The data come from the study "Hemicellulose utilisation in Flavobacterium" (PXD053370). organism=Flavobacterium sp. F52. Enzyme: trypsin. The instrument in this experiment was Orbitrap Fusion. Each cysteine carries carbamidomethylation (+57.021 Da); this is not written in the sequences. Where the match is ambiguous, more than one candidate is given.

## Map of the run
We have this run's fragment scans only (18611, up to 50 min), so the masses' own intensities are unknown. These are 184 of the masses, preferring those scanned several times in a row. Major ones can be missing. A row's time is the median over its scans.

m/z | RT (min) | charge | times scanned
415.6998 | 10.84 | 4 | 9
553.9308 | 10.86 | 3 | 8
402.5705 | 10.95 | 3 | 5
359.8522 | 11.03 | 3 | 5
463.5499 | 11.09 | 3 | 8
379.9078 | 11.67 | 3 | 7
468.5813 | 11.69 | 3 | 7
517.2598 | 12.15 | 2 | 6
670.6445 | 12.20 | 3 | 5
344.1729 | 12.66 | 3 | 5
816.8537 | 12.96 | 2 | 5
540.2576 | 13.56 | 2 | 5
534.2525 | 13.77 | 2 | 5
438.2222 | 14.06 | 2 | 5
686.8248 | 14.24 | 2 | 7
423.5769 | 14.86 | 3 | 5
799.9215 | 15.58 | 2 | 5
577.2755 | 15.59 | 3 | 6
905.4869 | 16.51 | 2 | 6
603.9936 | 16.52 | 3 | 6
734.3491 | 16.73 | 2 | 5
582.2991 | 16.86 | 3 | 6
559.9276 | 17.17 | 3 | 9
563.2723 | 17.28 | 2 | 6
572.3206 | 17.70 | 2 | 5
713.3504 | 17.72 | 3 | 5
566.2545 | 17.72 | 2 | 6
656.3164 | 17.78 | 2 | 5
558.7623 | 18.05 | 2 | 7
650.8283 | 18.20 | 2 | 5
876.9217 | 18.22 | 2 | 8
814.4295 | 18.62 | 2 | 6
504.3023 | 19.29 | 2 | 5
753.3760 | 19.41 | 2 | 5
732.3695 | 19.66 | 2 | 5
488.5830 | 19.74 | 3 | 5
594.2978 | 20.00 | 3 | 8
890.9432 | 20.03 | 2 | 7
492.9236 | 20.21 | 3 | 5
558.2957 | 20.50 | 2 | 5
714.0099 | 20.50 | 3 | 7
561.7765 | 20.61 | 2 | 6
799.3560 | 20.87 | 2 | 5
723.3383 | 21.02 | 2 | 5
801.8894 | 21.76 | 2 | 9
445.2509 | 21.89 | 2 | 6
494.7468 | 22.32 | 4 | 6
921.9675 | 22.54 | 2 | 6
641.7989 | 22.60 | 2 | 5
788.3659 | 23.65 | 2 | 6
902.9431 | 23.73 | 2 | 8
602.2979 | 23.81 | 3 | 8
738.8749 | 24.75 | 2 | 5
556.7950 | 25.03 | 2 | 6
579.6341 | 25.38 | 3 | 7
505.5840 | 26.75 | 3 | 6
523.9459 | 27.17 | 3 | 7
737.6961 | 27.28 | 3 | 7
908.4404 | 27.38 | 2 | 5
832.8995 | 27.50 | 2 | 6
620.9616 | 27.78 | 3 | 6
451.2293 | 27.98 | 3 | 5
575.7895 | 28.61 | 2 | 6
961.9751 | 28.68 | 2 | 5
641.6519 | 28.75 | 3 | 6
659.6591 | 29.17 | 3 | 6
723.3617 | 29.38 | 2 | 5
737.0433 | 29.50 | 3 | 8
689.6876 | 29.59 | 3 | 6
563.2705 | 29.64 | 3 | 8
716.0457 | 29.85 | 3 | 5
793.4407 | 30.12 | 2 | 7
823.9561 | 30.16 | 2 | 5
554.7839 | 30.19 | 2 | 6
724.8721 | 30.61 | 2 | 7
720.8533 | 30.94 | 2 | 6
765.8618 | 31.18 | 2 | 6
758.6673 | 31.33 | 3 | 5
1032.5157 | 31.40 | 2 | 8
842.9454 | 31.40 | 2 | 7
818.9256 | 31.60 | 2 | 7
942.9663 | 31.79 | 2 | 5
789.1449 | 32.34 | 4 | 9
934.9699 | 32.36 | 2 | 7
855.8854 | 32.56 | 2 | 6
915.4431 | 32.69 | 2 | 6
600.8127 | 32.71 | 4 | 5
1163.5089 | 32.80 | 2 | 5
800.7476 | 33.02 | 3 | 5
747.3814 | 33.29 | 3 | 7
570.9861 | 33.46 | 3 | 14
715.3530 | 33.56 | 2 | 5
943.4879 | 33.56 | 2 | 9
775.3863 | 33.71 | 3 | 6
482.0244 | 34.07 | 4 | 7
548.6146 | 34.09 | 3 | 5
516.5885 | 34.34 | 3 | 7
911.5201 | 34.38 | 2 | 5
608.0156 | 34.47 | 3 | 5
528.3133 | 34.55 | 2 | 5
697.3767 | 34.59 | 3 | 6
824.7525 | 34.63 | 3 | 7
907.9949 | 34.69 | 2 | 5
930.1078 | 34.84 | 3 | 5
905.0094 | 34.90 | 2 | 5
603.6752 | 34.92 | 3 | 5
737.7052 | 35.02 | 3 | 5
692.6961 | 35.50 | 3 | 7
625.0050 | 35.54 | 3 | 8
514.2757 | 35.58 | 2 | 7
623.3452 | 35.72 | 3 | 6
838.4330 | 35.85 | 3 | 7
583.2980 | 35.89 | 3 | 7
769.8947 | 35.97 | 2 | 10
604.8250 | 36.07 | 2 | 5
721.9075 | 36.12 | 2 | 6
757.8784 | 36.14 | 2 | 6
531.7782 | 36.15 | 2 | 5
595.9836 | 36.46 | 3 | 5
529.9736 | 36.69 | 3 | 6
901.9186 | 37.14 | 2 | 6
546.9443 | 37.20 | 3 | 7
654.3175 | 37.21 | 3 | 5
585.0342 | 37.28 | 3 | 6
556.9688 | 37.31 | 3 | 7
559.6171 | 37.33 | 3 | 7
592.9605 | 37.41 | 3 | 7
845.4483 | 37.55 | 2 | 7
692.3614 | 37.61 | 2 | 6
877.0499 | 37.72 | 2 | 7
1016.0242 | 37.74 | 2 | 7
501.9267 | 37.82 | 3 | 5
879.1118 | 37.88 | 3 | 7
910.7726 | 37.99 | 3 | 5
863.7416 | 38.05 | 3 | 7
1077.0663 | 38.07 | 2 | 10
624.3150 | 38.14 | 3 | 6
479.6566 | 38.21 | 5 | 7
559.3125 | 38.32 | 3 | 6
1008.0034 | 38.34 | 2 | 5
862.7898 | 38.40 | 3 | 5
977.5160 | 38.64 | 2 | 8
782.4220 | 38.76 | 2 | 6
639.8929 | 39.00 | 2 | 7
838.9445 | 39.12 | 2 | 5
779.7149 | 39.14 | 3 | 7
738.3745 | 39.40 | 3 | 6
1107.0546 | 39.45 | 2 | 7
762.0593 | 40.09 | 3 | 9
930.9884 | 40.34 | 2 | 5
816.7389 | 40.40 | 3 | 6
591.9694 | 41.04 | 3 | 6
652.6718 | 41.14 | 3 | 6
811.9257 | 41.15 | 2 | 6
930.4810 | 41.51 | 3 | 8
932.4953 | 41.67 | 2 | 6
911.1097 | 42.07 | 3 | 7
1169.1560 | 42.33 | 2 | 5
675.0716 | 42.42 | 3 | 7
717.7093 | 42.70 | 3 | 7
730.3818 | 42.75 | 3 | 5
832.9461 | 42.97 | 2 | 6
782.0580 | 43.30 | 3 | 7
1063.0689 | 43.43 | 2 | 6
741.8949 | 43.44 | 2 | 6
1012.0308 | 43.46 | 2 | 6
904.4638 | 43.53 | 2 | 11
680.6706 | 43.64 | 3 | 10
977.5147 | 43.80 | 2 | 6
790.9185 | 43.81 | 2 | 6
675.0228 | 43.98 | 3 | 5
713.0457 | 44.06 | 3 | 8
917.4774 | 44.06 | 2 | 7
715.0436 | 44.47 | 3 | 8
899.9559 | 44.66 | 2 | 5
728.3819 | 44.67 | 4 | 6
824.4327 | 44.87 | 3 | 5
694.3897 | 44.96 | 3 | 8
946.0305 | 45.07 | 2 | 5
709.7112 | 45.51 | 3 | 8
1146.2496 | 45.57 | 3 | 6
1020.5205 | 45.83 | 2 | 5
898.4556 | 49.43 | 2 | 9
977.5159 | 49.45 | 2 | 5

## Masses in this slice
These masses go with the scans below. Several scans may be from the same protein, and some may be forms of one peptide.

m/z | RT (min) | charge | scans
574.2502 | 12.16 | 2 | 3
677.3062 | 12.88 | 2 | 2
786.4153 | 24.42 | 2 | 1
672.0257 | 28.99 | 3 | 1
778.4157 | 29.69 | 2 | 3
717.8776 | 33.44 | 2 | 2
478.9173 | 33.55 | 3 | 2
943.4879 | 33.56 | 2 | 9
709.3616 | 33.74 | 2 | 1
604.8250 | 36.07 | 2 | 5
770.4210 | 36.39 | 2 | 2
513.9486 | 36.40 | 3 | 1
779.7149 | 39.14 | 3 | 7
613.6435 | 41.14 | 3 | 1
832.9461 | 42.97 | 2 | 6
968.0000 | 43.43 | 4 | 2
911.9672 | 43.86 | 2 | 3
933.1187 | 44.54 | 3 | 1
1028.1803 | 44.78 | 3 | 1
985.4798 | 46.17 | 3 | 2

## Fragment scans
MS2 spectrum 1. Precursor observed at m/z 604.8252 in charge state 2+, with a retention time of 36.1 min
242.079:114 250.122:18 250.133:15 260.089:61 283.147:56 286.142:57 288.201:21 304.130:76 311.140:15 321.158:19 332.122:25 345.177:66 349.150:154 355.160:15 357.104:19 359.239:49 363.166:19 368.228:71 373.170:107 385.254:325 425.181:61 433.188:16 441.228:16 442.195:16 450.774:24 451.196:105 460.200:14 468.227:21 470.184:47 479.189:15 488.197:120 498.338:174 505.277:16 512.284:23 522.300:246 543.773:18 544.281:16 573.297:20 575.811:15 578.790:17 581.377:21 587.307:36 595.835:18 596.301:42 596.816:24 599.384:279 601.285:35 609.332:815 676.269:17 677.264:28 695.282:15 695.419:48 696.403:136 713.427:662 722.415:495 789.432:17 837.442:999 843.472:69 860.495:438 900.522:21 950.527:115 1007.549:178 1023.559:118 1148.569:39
Ion assignments: 288.20: y2, 385.25: y3, 498.34: y4, 599.38: y5, 713.43: y6, 860.50: y7, 1023.56: y8, 512.28: y8²⁺, 349.15: b3, 368.23: y3-NH3, 581.38: y5-H2O, 695.42: y6-H2O, 696.40: y6-NH3, 843.47: y7-NH3, 332.12: b3-NH3, 479.19: b4-NH3, 321.16: a3, 363.17: int FNT, 425.18: int NYF
Peptide call: ANYFNTLPLR, 99%
Another precursor seems to contribute: DSGLDISYALR [z=2] - 260.09: b3, 359.24: y3, 373.17: b4, 488.20: b5, 522.30: y4, 609.33: y5, 722.42: y6, 837.44: y7, 950.53: y8, 1007.55: y9

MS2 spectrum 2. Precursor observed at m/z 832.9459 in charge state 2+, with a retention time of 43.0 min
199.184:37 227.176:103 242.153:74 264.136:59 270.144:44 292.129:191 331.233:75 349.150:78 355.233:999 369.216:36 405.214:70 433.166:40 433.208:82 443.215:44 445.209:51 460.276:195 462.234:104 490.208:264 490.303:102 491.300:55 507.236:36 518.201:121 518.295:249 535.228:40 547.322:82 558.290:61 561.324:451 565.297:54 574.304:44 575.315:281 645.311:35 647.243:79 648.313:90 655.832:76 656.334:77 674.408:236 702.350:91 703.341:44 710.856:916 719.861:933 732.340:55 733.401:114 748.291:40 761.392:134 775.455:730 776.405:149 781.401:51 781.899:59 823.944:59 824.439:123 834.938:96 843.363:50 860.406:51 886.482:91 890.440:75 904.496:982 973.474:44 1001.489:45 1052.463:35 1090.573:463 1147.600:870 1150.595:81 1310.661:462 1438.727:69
Ion assignments: 331.23: y3, 460.28: y4, 561.32: y5, 674.41: y6, 775.46: y7, 904.50: y8, 1090.57: y9, 1147.60: y10, 574.30: y10²⁺, 1310.66: y11, 655.83: y11²⁺, 1438.73: y12, 719.86: y12²⁺, 776.41: y13²⁺, 227.18: b2, 355.23: b3, 518.30: b4, 575.32: b5, 761.39: b6, 890.44: b7, 886.48: y8-H2O, 565.30: y10-H2O²⁺, 710.86: y12-H2O²⁺, 558.29: b5-NH3, 973.47: b8-H2O, 490.30: a4, 547.32: a5, 733.40: a6, 823.94: precursor-H2O²⁺, 824.44: precursor-NH3²⁺, 264.14: int QY-CO, 292.13: int QY, 349.15: int QYG, 405.21: int IQY, 462.23: int IQYG, 535.23: int QYGW, 656.33: y11²⁺ isotope
Peptide call: LIQYGWETITEALK, 99%

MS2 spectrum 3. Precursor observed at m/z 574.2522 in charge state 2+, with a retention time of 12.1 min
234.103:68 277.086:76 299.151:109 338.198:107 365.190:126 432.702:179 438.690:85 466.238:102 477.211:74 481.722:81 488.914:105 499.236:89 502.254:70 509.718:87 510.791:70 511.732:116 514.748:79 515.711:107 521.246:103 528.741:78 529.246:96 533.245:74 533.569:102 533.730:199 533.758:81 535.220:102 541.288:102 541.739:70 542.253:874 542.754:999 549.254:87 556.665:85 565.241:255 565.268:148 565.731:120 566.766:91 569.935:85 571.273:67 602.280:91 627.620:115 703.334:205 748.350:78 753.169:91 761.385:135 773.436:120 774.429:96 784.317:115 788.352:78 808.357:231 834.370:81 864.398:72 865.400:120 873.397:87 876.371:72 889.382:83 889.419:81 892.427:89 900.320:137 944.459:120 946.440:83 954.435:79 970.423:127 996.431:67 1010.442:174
Ion assignments: 477.21: y8²⁺, 1010.44: y9, 365.19: b4, 466.24: b5, 889.42: y8-CH4SO, 946.44: y9-CH4SO, 234.10: b3-H2O, 542.25: precursor-CH4SO²⁺, 565.24: precursor-H2O²⁺, 565.73: precursor-NH3²⁺, 542.75: precursor-CH4SO²⁺ isotope
Peptide call: HGGITNMM(+15.99)DR, 45% / HGGITNM(+15.99)MDR, 45%
The doubt is over which residue is modified.

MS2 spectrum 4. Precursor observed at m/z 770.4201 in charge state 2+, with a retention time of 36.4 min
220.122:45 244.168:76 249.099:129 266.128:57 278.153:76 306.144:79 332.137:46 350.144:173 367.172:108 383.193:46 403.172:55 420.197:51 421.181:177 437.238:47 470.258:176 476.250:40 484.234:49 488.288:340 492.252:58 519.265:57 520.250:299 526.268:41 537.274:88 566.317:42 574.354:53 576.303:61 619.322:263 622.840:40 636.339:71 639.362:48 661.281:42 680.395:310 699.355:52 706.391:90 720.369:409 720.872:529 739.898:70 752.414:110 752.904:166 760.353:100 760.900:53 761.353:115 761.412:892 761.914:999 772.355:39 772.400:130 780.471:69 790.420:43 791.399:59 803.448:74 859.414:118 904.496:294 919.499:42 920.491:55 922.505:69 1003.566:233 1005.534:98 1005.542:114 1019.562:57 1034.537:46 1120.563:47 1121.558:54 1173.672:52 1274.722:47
Ion assignments: 278.15: y2, 488.29: y4, 619.32: y5, 803.45: y7, 904.50: y8, 1003.57: y9, 1173.67: y11, 1274.72: y12, 706.39: y13²⁺, 266.13: b2, 367.17: b3, 537.27: b5, 636.34: b6, 249.10: b2-NH3, 350.14: b3-NH3, 420.20: b4-H2O, 421.18: b4-NH3, 519.27: b5-H2O, 520.25: b5-NH3, 720.37: b7-NH3, 790.42: b8-H2O, 791.40: b8-NH3, 1034.54: b10-H2O, 622.84: b12-H2O²⁺, 761.41: precursor-H2O²⁺, 761.91: precursor-NH3²⁺
Peptide call: QHTAVVTAIMPLMK, 99%
Another precursor seems to contribute: AAYLDSGTWATAAIK [z=2] - 306.14: b3, 574.35: y6, 1005.53: y10, 1120.56: y11

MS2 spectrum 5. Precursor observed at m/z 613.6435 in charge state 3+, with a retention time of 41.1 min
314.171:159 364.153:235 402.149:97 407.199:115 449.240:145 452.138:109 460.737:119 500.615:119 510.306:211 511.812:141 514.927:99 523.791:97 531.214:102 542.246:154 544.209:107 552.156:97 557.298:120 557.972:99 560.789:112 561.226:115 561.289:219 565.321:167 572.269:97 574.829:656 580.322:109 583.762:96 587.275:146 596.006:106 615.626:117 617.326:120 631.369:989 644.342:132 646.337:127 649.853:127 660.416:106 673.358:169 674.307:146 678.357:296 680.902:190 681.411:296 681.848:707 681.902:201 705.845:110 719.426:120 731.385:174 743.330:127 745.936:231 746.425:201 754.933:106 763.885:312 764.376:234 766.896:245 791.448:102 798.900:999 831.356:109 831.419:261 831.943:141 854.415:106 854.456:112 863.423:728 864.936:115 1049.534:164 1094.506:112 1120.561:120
Ion assignments: nothing assigned
Peptide call: none found

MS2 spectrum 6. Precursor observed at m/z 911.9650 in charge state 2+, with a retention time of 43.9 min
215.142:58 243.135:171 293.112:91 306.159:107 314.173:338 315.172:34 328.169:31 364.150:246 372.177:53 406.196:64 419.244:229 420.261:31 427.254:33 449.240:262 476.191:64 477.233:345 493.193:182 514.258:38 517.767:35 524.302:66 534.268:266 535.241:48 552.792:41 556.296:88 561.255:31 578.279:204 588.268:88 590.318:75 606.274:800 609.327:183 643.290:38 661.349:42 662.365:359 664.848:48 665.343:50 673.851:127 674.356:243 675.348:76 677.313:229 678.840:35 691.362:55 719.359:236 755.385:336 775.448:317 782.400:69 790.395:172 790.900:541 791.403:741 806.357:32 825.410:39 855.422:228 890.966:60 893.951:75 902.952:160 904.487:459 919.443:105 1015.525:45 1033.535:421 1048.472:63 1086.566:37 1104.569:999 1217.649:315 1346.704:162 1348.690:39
Ion assignments: 306.16: y2, 419.24: y3, 534.27: y4, 662.37: y5, 775.45: y6, 904.49: y7, 1033.54: y8, 1104.57: y9, 552.79: y9²⁺, 1217.65: y10, 609.33: y10²⁺, 1346.70: y11, 673.85: y11²⁺, 755.39: y12²⁺, 790.90: y13²⁺, 855.42: y14²⁺, 243.14: b2, 314.17: b3, 477.23: b4, 606.27: b5, 719.36: b6, 790.40: b7, 919.44: b8, 1048.47: b9, 1015.53: y8-H2O, 1086.57: y9-H2O, 664.85: y11-H2O²⁺, 665.34: y11-NH3²⁺, 782.40: y13-NH3²⁺, 588.27: b5-H2O, 215.14: a2, 449.24: a4, 578.28: a5, 691.36: a6, 902.95: precursor-H2O²⁺, 293.11: int YE, 364.15: int EAY, 372.18: int EEL, 406.20: int YEL, 493.19: int EAYE, 791.40: y13²⁺ isotope
Peptide call: IEAYELAEELKDIMR, 99%

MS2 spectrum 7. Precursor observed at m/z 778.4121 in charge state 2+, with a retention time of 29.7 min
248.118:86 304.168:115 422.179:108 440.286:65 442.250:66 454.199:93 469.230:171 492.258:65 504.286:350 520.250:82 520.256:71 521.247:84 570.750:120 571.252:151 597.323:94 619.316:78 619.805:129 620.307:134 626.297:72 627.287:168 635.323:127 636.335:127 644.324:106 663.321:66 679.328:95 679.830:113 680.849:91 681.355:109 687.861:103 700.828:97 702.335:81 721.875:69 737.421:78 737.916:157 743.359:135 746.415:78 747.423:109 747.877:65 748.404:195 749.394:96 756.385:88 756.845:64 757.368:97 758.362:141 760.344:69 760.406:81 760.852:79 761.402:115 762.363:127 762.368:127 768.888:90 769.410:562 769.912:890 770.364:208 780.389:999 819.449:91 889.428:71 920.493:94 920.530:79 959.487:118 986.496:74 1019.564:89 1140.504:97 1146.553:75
Against scan 4, this peptide measures about 15.98 Da heavier. Shared peaks include scan 4's b6. Moved by the same mass: that scan's y7 to 819.45, y8 to 920.49, y9 to 1019.56.
Ion assignments: 504.29: y4, 635.32: y5, 748.40: y6, 819.45: y7, 920.49: y8, 1019.56: y9, 636.34: b6, 440.29: y4-CH4SO, 248.12: b2-H2O, 520.25: b5-NH3, 619.32: b6-NH3, 746.42: precursor-CH4SO²⁺, 769.41: precursor-H2O²⁺, 769.91: precursor-NH3²⁺
Peptide call: QHTAVVTAIMPLM(+15.99)K, 85%

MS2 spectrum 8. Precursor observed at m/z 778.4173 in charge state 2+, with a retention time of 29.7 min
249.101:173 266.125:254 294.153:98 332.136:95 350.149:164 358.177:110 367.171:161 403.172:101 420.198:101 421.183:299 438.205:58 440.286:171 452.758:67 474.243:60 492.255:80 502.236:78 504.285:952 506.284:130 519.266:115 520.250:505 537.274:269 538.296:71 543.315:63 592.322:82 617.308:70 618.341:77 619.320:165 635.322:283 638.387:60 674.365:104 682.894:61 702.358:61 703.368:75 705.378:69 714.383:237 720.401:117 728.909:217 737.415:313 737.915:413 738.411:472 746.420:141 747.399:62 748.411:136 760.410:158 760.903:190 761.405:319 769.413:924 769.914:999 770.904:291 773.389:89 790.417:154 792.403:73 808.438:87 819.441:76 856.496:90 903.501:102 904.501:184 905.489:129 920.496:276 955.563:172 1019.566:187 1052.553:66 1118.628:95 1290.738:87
The same precursor as scan 7 and at about the same time. The peaks in common include that scan's y4, y5, y6, y7, y8 and y9.
Ion assignments: 294.15: y2, 504.29: y4, 635.32: y5, 748.41: y6, 819.44: y7, 920.50: y8, 1019.57: y9, 1118.63: y10, 1290.74: y12, 714.38: y13²⁺, 266.13: b2, 367.17: b3, 438.21: b4, 537.27: b5, 808.44: b8, 1052.55: b10, 705.38: b13²⁺, 440.29: y4-CH4SO, 856.50: y8-CH4SO, 955.56: y9-CH4SO, 249.10: b2-NH3, 350.15: b3-NH3, 420.20: b4-H2O, 421.18: b4-NH3, 519.27: b5-H2O, 520.25: b5-NH3, 618.34: b6-H2O, 619.32: b6-NH3, 790.42: b8-H2O, 903.50: b9-H2O, 904.50: b9-NH3, 746.42: precursor-CH4SO²⁺, 769.41: precursor-H2O²⁺, 769.91: precursor-NH3²⁺, 358.18: int PLM(+15.99)
Peptide call: QHTAVVTAIMPLM(+15.99)K, 99%

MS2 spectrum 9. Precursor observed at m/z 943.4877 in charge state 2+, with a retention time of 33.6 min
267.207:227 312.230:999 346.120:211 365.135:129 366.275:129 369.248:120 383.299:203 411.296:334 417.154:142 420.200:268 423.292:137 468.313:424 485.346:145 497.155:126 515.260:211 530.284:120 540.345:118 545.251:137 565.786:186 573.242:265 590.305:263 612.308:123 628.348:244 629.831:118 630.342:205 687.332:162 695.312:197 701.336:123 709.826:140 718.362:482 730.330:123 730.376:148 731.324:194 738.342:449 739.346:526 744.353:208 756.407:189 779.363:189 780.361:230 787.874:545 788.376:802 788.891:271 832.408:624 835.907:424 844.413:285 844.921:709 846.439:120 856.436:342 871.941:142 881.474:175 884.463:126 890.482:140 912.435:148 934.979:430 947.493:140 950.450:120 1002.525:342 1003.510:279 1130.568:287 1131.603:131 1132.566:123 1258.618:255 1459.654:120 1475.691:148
Ion assignments: 420.20: y3, 590.31: y5, 718.36: y6, 832.41: y7, 1002.53: y9, 1130.57: y10, 565.79: y10²⁺, 1258.62: y12, 629.83: y12²⁺, 709.83: y13²⁺, 1475.69: y14, 738.34: y14²⁺, 787.87: y15²⁺, 844.41: y16²⁺, 312.23: b3, 411.30: b4, 468.31: b5, 628.35: b6, 756.41: b8, 884.46: b9, 701.34: y6-NH3, 779.36: y15-NH3²⁺, 835.91: y16-NH3²⁺, 383.30: a4, 934.98: precursor-NH3²⁺, 369.25: int VIVG, 417.15: int CGAQ, 788.38: y15²⁺ isotope
Peptide call: VVIVGCGAQGLNQGLNMR, 99%

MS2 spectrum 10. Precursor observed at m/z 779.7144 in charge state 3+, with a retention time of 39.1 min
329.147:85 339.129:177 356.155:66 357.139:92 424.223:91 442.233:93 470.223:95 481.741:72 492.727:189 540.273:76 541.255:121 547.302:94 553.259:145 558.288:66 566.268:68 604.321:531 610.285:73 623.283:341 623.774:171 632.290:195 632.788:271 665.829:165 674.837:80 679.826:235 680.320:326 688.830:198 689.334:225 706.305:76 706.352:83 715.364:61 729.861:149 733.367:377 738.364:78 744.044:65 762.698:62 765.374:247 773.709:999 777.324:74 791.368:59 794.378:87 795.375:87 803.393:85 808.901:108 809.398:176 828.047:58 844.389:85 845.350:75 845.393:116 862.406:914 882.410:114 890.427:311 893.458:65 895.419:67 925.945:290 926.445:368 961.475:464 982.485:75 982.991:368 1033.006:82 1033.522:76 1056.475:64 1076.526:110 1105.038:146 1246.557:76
Ion assignments: 547.30: y4, 604.32: y5, 733.37: y6, 862.41: y7, 961.48: y8, 765.37: y13²⁺, 808.90: y14²⁺, 890.43: y15²⁺, 925.95: y16²⁺, 982.49: y17²⁺, 1033.01: y18²⁺, 1076.53: y19²⁺, 1105.04: y20²⁺, 558.29: b6, 632.29: b12²⁺, 688.83: b13²⁺, 738.36: b14²⁺, 844.39: y7-H2O, 356.16: b4-H2O, 357.14: b4-NH3, 470.22: b5-NH3, 540.27: b6-H2O, 541.26: b6-NH3, 492.73: b10-H2O²⁺, 566.27: b11-H2O²⁺, 1246.56: b12-NH3, 623.28: b12-H2O²⁺, 623.77: b12-NH3²⁺, 679.83: b13-H2O²⁺, 680.32: b13-NH3²⁺, 794.38: b15-NH3²⁺, 773.71: precursor-H2O³⁺, 632.79: b12²⁺ isotope, 689.33: b13²⁺ isotope, 809.40: y14²⁺ isotope, 926.45: y16²⁺ isotope
Peptide call: QGSTLAYSHGFNIVEEGMQIR, 99%

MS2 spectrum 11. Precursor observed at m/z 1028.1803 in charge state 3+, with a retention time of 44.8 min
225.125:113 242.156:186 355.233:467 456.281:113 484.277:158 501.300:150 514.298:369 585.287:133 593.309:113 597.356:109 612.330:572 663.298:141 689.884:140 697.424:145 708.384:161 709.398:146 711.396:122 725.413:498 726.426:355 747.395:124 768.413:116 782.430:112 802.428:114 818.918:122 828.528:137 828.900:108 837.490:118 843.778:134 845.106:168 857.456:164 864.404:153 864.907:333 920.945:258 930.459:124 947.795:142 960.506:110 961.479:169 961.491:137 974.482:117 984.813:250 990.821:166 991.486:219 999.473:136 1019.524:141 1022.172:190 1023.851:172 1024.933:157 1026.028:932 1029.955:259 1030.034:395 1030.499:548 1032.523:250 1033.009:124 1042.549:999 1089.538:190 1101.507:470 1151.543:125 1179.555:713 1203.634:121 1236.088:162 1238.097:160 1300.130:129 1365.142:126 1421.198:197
Ion assignments: 828.53: y9, 1101.51: y20²⁺, 1179.56: y22²⁺, 1236.09: y23²⁺, 1300.13: y24²⁺, 1421.20: y26²⁺, 947.80: y26³⁺, 355.23: b3, 484.28: b4, 612.33: b5, 725.41: b6, 782.43: b7, 225.13: b2-NH3, 708.38: b6-NH3, 456.28: a4, 697.42: a6, 1022.17: precursor-H2O³⁺
Peptide call: LQLEQLGVCEFMEQSEFADGIAALAGKK, 90%

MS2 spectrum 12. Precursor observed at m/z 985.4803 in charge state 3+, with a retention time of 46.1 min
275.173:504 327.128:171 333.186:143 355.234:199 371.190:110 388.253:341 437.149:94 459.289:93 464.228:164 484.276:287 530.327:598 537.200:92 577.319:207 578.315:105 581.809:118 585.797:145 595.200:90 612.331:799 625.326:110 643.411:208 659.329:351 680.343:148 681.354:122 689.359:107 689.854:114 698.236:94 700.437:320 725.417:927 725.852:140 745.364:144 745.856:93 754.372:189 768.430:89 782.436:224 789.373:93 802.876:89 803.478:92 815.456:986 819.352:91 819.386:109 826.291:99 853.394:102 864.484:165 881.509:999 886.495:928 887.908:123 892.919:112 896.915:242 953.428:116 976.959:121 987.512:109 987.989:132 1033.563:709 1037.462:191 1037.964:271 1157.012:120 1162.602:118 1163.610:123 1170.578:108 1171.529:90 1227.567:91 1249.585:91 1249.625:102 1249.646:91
Relative to scan 11, the neutral mass is about 128.10 Da lighter. The peaks in common include scan 11's b3, b4, b5, b6 and b7. Shifted by that mass, divided by the ion's charge: that scan's y9 to 700.44 (y8 here), y20²⁺ to 1037.46 (y19²⁺ here).
Ion assignments: 275.17: y3, 388.25: y4, 459.29: y5, 530.33: y6, 643.41: y7, 700.44: y8, 815.46: y9, 886.50: y10, 1033.56: y11, 1162.60: y12, 581.81: y12²⁺, 1249.65: y13, 625.33: y13²⁺, 689.36: y14²⁺, 819.39: y16²⁺, 892.92: y17²⁺, 1037.46: y19²⁺, 355.23: b3, 484.28: b4, 612.33: b5, 725.42: b6, 782.44: b7, 881.51: b8, 1170.58: b10, 680.34: y14-H2O²⁺, 745.36: y15-NH3²⁺, 1227.57: y23-NH3²⁺, 864.48: b8-NH3, 371.19: int QLE, 437.15: int CEF, 537.20: int EFME, 1037.96: y19²⁺ isotope, 1163.61: y12 isotope
Peptide call: LQLEQLGVCEFMEQSEFADGIAALAGK, 99%

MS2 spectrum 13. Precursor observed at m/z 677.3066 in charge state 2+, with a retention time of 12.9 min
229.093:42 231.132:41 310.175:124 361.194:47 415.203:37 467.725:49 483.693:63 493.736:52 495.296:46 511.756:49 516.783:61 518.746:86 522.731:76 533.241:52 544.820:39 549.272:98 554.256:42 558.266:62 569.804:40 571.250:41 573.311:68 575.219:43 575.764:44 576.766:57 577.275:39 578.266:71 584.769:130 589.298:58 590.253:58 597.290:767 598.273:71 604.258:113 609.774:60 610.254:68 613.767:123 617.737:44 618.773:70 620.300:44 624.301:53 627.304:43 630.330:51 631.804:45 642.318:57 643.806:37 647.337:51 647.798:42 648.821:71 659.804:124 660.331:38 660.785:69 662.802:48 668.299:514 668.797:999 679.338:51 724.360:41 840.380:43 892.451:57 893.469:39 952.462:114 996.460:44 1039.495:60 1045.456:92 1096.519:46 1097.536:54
Ion assignments: 310.18: y2, 724.36: y5, 952.46: y7, 1039.50: y8, 1096.52: y9, 597.29: y10²⁺, 522.73: b9²⁺, 604.26: b10²⁺, 668.30: precursor-H2O²⁺, 668.80: precursor-NH3²⁺
Peptide call: CPGSEVREEYK, 99%

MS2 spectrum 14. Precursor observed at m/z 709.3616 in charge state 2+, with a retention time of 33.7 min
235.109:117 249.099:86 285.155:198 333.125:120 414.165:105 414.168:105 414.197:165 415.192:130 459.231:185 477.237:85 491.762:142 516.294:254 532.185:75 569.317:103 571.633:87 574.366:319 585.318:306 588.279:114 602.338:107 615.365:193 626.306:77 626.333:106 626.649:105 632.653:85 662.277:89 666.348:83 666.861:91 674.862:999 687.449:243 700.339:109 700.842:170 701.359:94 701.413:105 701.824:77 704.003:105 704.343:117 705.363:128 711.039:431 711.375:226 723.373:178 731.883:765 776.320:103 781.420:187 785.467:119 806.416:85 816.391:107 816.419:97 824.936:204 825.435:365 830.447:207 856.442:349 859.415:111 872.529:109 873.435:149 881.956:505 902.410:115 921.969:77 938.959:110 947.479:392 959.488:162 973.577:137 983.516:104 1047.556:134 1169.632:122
Ion assignments: 602.34: y5, 701.41: y6, 830.45: y7, 959.49: y8, 1169.63: y10, 585.32: y10²⁺, 249.10: b2, 459.23: b4, 588.28: b5, 816.39: b7, 700.84: precursor-NH3²⁺
Peptide call: (-17.03)-QHPIEEVGAWLR, 90%

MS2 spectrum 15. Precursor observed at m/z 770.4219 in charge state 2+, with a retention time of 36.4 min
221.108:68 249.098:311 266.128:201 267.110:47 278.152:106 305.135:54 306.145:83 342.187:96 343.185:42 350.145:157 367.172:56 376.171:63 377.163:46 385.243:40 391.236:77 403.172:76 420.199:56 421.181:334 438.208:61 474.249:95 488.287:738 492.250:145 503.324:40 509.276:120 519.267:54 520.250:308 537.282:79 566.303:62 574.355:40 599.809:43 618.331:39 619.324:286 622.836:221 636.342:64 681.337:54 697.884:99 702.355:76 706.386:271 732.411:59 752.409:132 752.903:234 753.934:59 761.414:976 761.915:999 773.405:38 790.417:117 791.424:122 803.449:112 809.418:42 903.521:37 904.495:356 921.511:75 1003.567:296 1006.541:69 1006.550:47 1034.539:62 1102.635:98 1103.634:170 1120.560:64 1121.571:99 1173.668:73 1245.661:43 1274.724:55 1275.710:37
The same precursor as scan 4 and at about the same time. Recurring here: scan 4's y4, y5, y7, y8, y9, y11, y12 and y13²⁺.
Ion assignments: 278.15: y2, 391.24: y3, 488.29: y4, 619.32: y5, 732.41: y6, 803.45: y7, 904.50: y8, 1003.57: y9, 1102.64: y10, 1173.67: y11, 1274.72: y12, 706.39: y13²⁺, 266.13: b2, 367.17: b3, 438.21: b4, 537.28: b5, 636.34: b6, 921.51: b9, 697.88: y13-NH3²⁺, 249.10: b2-NH3, 350.15: b3-NH3, 420.20: b4-H2O, 421.18: b4-NH3, 519.27: b5-H2O, 520.25: b5-NH3, 618.33: b6-H2O, 790.42: b8-H2O, 1034.54: b10-H2O, 566.30: b11-H2O²⁺, 1245.66: b12-NH3, 622.84: b12-H2O²⁺, 761.41: precursor-H2O²⁺, 761.92: precursor-NH3²⁺, 385.24: int VTAI
Peptide call: QHTAVVTAIMPLMK, 99%

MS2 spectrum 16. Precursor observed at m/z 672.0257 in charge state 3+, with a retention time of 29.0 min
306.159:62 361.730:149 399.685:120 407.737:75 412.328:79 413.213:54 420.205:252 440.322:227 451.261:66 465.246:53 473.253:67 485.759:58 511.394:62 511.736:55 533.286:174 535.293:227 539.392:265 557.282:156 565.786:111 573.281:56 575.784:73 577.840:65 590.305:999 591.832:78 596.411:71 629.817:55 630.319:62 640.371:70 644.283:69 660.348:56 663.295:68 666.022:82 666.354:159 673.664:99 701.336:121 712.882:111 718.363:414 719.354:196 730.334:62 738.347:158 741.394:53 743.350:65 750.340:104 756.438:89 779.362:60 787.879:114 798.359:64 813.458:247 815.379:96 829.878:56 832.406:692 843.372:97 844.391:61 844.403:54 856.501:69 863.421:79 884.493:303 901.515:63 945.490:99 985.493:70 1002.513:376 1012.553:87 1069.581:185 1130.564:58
Against scan 9, this peptide measures about 128.09 Da heavier. Shared peaks include scan 9's y6, y7, y9, y10, y10²⁺, y12²⁺, y14²⁺ and y15²⁺. Shifted by that mass: scan 9's b3 to 440.32 (b4 here), b4 to 539.39 (b5 here), b5 to 596.41 (b6 here), b6 to 756.44 (b7 here), b8 to 884.49 (b9 here).
Ion assignments: 306.16: y2, 420.21: y3, 533.29: y4, 590.31: y5, 718.36: y6, 832.41: y7, 945.49: y8, 473.25: y8²⁺, 1002.51: y9, 1130.56: y10, 565.79: y10²⁺, 629.82: y12²⁺, 738.35: y14²⁺, 787.88: y15²⁺, 440.32: b4, 539.39: b5, 596.41: b6, 756.44: b7, 813.46: b8, 884.49: b9, 1012.55: b10, 1069.58: b11, 535.29: b11²⁺, 591.83: b12²⁺, 712.88: b14²⁺, 741.39: b15²⁺, 573.28: y5-NH3, 701.34: y6-NH3, 815.38: y7-NH3, 985.49: y9-NH3, 557.28: y10-NH3²⁺, 779.36: y15-NH3²⁺, 412.33: a4, 511.39: a5, 856.50: a9, 666.02: precursor-H2O³⁺, 666.35: precursor-NH3³⁺, 413.21: int QGLN, 630.32: y12²⁺ isotope
Peptide call: KVVIVGCGAQGLNQGLNMR, 99%

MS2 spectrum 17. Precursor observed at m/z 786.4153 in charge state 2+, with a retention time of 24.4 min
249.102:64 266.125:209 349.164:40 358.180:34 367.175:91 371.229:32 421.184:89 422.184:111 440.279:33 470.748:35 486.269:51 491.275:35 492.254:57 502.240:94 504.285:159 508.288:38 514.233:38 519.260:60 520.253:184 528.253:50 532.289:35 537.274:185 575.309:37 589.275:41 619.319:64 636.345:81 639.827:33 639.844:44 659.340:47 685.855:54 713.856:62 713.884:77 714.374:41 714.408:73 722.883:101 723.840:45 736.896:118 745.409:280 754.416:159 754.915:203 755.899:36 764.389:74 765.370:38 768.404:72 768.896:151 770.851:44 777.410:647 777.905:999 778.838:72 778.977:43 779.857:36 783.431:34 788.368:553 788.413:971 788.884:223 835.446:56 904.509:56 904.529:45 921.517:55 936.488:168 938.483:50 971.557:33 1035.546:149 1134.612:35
Against scan 8, this peptide measures about 16.00 Da heavier. Shared peaks include that scan's b2, b3, b5 and y4. Shifted by that mass: that scan's y7 to 835.45, y8 to 936.49, y9 to 1035.55, y10 to 1134.61.
Ion assignments: 504.29: y4, 835.45: y7, 936.49: y8, 1035.55: y9, 1134.61: y10, 266.13: b2, 367.18: b3, 537.27: b5, 636.35: b6, 921.52: b9, 639.84: b12²⁺, 971.56: y9-CH4SO, 713.88: y13-NH3²⁺, 249.10: b2-NH3, 349.16: b3-H2O, 421.18: b4-NH3, 519.26: b5-H2O, 520.25: b5-NH3, 619.32: b6-NH3, 754.42: precursor-CH4SO²⁺, 777.41: precursor-H2O²⁺, 777.91: precursor-NH3²⁺, 358.18: int IM(+15.99)P, 371.23: int TAVV, 754.92: precursor-CH4SO²⁺ isotope
Peptide call: QHTAVVTAIM(+15.99)PLM(+15.99)K, 99%

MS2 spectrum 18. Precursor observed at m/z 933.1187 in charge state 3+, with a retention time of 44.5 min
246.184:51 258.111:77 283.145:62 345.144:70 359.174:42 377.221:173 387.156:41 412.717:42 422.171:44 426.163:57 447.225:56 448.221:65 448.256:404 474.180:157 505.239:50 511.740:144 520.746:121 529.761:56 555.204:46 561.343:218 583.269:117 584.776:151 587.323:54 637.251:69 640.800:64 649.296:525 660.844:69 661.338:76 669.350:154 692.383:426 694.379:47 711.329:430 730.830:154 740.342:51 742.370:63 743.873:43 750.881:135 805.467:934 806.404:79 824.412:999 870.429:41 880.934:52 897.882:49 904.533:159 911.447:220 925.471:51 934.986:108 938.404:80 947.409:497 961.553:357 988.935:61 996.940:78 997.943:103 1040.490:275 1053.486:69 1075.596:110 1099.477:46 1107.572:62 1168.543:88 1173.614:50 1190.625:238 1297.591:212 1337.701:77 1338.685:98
Ion assignments: 246.18: y2, 377.22: y3, 448.26: y4, 561.34: y5, 692.38: y6, 805.47: y7, 904.53: y8, 961.55: y9, 1075.60: y10, 1190.63: y11, 1337.70: y12, 669.35: y12²⁺, 750.88: y13²⁺, 711.33: b7, 824.41: b8, 911.45: b9, 1040.49: b10, 1168.54: b11, 1297.59: b12, 660.84: y12-NH3²⁺, 742.37: y13-NH3²⁺, 870.43: y15-H2O²⁺, 806.40: b8-H2O, 426.16: int YFD, 474.18: int SEQE, 555.20: int EYFD
Peptide call: TAPQEAP(+15.99)ISEQEYFDNGVLMIAMVK, 40% / TAP(+15.99)QEAPISEQEYFDNGVLMIAMVK, 30%
The doubt is over which residue is modified.

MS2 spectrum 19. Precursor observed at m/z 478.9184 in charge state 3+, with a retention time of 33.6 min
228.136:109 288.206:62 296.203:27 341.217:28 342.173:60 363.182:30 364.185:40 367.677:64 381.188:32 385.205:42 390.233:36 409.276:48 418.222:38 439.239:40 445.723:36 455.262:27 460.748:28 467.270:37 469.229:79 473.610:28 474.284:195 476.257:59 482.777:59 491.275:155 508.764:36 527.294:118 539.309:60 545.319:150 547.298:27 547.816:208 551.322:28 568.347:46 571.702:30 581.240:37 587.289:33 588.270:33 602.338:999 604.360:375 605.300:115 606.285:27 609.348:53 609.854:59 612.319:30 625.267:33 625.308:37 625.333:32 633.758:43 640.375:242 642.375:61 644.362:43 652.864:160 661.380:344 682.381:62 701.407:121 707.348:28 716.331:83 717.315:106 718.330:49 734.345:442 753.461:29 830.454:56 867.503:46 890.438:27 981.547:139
Compared with scan 14, this peptide measures about 17.02 Da heavier. The peaks in common include that scan's y5, y6 and y7. Shifted by that mass: scan 14's b4 to 476.26, b5 to 605.30.
Ion assignments: 288.21: y2, 474.28: y3, 545.32: y4, 602.34: y5, 701.41: y6, 830.45: y7, 363.18: b3, 476.26: b4, 605.30: b5, 734.35: b6, 367.68: b6²⁺, 890.44: b8, 445.72: b8²⁺, 587.29: b5-H2O, 588.27: b5-NH3, 716.33: b6-H2O, 717.32: b6-NH3, 469.23: int PIEE
Peptide call: QHPIEEVGAWLR, 99%
Another precursor seems to contribute: LNLLNNILHDKK [z=3] - 228.14: b2, 341.22: b3, 390.23: y3, 527.29: y4, 568.35: b5, 640.38: y5, 753.46: y6, 867.50: y7, 981.55: y8

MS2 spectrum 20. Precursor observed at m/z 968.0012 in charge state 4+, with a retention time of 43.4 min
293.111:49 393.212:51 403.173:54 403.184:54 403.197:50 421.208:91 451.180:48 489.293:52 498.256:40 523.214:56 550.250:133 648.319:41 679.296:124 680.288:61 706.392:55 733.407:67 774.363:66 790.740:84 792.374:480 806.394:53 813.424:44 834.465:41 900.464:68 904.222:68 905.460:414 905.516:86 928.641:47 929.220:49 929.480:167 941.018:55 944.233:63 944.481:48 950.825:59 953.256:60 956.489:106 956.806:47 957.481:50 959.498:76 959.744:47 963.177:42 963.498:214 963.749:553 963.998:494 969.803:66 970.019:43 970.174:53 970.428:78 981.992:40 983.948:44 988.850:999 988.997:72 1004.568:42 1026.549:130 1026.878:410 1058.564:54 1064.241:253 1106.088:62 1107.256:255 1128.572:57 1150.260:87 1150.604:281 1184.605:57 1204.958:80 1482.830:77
Ion assignments: 706.39: y13²⁺, 834.47: y15²⁺, 1184.61: y21²⁺, 956.49: y26³⁺, 988.85: y27³⁺, 1026.55: y28³⁺, 1064.24: y29³⁺, 1107.26: y30³⁺, 1150.26: y31³⁺, 421.21: b4, 550.25: b5, 679.30: b6, 792.37: b7, 905.46: b8, 403.20: b4-H2O, 774.36: b7-H2O, 393.21: a4, 963.50: precursor-H2O⁴⁺, 963.75: precursor-NH3⁴⁺, 293.11: int YE, 451.18: int GTYE, 498.26: int PTADL, 964.00: precursor-NH3⁴⁺ isotope, 1026.88: y28³⁺ isotope, 1150.60: y31³⁺ isotope
Peptide call: VGTYEELIPTADLVCNLTPDKQHTAVVTAIMPLMK, 90%

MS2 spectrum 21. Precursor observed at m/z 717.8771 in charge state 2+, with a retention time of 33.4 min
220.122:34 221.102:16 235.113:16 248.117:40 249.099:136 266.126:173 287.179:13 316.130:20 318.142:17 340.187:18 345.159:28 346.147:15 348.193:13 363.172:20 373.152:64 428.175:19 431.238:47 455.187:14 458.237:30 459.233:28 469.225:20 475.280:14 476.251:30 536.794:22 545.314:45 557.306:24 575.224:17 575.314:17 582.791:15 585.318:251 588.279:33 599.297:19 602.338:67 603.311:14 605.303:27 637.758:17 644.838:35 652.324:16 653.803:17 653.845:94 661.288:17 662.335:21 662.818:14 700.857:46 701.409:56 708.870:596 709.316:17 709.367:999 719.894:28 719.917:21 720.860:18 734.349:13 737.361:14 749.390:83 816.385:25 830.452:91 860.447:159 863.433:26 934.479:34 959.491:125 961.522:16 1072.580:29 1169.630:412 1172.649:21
The same neutral mass as scan 19, in a different charge state and at about the same time. Shared peaks include that scan's b3, b5, b6, y4, y5, y6 and y7.
Ion assignments: 545.31: y4, 602.34: y5, 701.41: y6, 830.45: y7, 959.49: y8, 1072.58: y9, 536.79: y9²⁺, 1169.63: y10, 585.32: y10²⁺, 653.85: y11²⁺, 266.13: b2, 363.17: b3, 605.30: b5, 734.35: b6, 644.84: y11-H2O²⁺, 248.12: b2-H2O, 249.10: b2-NH3, 346.15: b3-NH3, 459.23: b4-NH3, 588.28: b5-NH3, 816.39: b7-NH3, 708.87: precursor-H2O²⁺, 709.37: precursor-NH3²⁺, 340.19: int PIE
Peptide call: QHPIEEVGAWLR, 99%

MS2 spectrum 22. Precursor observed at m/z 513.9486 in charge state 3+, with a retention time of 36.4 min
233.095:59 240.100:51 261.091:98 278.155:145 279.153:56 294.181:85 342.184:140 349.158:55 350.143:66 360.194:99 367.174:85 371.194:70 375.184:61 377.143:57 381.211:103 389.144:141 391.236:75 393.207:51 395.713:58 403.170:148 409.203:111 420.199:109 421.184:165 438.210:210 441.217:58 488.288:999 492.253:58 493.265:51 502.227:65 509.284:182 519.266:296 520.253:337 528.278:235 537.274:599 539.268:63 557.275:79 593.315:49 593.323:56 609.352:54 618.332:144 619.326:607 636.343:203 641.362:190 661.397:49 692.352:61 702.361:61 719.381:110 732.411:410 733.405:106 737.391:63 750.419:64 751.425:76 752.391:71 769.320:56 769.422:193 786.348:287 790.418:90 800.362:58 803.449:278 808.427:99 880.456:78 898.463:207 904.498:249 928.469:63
The same neutral mass as scan 4, in a different charge state and at about the same time. Shared peaks include scan 4's b3, b5, b6, y2, y4, y5, y7 and y8.
Ion assignments: 278.16: y2, 391.24: y3, 488.29: y4, 619.33: y5, 732.41: y6, 803.45: y7, 904.50: y8, 367.17: b3, 438.21: b4, 537.27: b5, 636.34: b6, 737.39: b7, 808.43: b8, 349.16: b3-H2O, 350.14: b3-NH3, 420.20: b4-H2O, 421.18: b4-NH3, 519.27: b5-H2O, 520.25: b5-NH3, 618.33: b6-H2O, 719.38: b7-H2O, 360.19: b7-H2O²⁺, 790.42: b8-H2O, 395.71: b8-H2O²⁺, 509.28: a5, 342.18: int IMP
Peptide call: QHTAVVTAIMPLMK, 99%

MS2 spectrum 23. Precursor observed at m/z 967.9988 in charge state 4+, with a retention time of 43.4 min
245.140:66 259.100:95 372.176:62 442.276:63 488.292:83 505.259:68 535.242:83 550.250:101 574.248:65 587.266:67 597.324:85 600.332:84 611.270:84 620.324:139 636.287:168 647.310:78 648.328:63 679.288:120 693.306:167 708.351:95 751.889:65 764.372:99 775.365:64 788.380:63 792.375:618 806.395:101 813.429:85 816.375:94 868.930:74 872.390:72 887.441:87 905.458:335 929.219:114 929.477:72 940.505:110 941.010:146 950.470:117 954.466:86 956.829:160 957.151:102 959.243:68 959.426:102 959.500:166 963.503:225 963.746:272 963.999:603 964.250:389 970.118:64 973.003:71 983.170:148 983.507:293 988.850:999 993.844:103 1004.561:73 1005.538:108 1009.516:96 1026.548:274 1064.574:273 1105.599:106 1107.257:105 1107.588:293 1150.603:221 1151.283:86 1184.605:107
The same precursor as scan 20 and at about the same time. Shared peaks include that scan's b5, b6, b7, b8, y21²⁺, y27³⁺, y28³⁺ and y30³⁺.
Ion assignments: 488.29: y4, 940.51: y17²⁺, 1184.61: y21²⁺, 988.85: y27³⁺, 1026.55: y28³⁺, 1107.26: y30³⁺, 550.25: b5, 679.29: b6, 792.38: b7, 905.46: b8, 887.44: b8-H2O, 963.50: precursor-H2O⁴⁺, 963.75: precursor-NH3⁴⁺, 372.18: int EEL, 535.24: int YEEL, 597.32: int PTADLV, 941.01: y17²⁺ isotope, 964.00: precursor-NH3⁴⁺ isotope, 964.25: precursor-NH3⁴⁺ 2nd isotope, 1107.59: y30³⁺ isotope
Peptide call: VGTYEELIPTADLVCNLTPDKQHTAVVTAIMPLMK, 60%

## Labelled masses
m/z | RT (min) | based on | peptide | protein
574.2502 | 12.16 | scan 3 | HGGITNMM(+15.99)DR (site uncertain) | ilvC
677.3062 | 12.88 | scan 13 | CPGSEVREEYK | ilvC
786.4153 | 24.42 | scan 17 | QHTAVVTAIM(+15.99)PLM(+15.99)K | ilvC
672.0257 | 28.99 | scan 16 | KVVIVGCGAQGLNQGLNMR | ilvC
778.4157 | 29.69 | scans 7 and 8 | QHTAVVTAIMPLM(+15.99)K | ilvC
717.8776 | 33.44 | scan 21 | QHPIEEVGAWLR | ilvC
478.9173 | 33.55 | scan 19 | QHPIEEVGAWLR | ilvC
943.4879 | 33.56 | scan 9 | VVIVGCGAQGLNQGLNMR | ilvC
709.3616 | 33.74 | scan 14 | (-17.03)-QHPIEEVGAWLR | ilvC
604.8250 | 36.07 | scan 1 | ANYFNTLPLR | ilvC
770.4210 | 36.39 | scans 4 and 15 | QHTAVVTAIMPLMK | ilvC
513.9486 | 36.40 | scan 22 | QHTAVVTAIMPLMK | ilvC
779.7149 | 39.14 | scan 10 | QGSTLAYSHGFNIVEEGMQIR | ilvC
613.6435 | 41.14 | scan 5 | no label | -
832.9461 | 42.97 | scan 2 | LIQYGWETITEALK | ilvC
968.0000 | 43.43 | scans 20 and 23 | VGTYEELIPTADLVCNLTPDKQHTAVVTAIMPLMK | ilvC
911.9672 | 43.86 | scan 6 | IEAYELAEELKDIMR | ilvC
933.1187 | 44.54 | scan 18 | TAPQEAP(+15.99)ISEQEYFDNGVLMIAMVK (only a guess) | ilvC, if the peptide is right
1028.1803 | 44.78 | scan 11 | LQLEQLGVCEFMEQSEFADGIAALAGKK | ilvC
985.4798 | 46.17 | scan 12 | LQLEQLGVCEFMEQSEFADGIAALAGK | ilvC

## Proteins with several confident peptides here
- Scans 1, 2, 3, 4, 6, 7, 8, 9, 10, 11, 12, 13, 14, 15, 16, 17, 19, 20, 21 and 22: 13 peptides of Ketol-acid reductoisomerase (NADP(+)) (ilvC, A0AAC9D509, Flavobacterium anhuiense). These scans cover residues 2-57, 89-144, 156-166, 253-276, 283-297 and 468-479 of its 489 residues. Scans 18 and 23 may belong here too.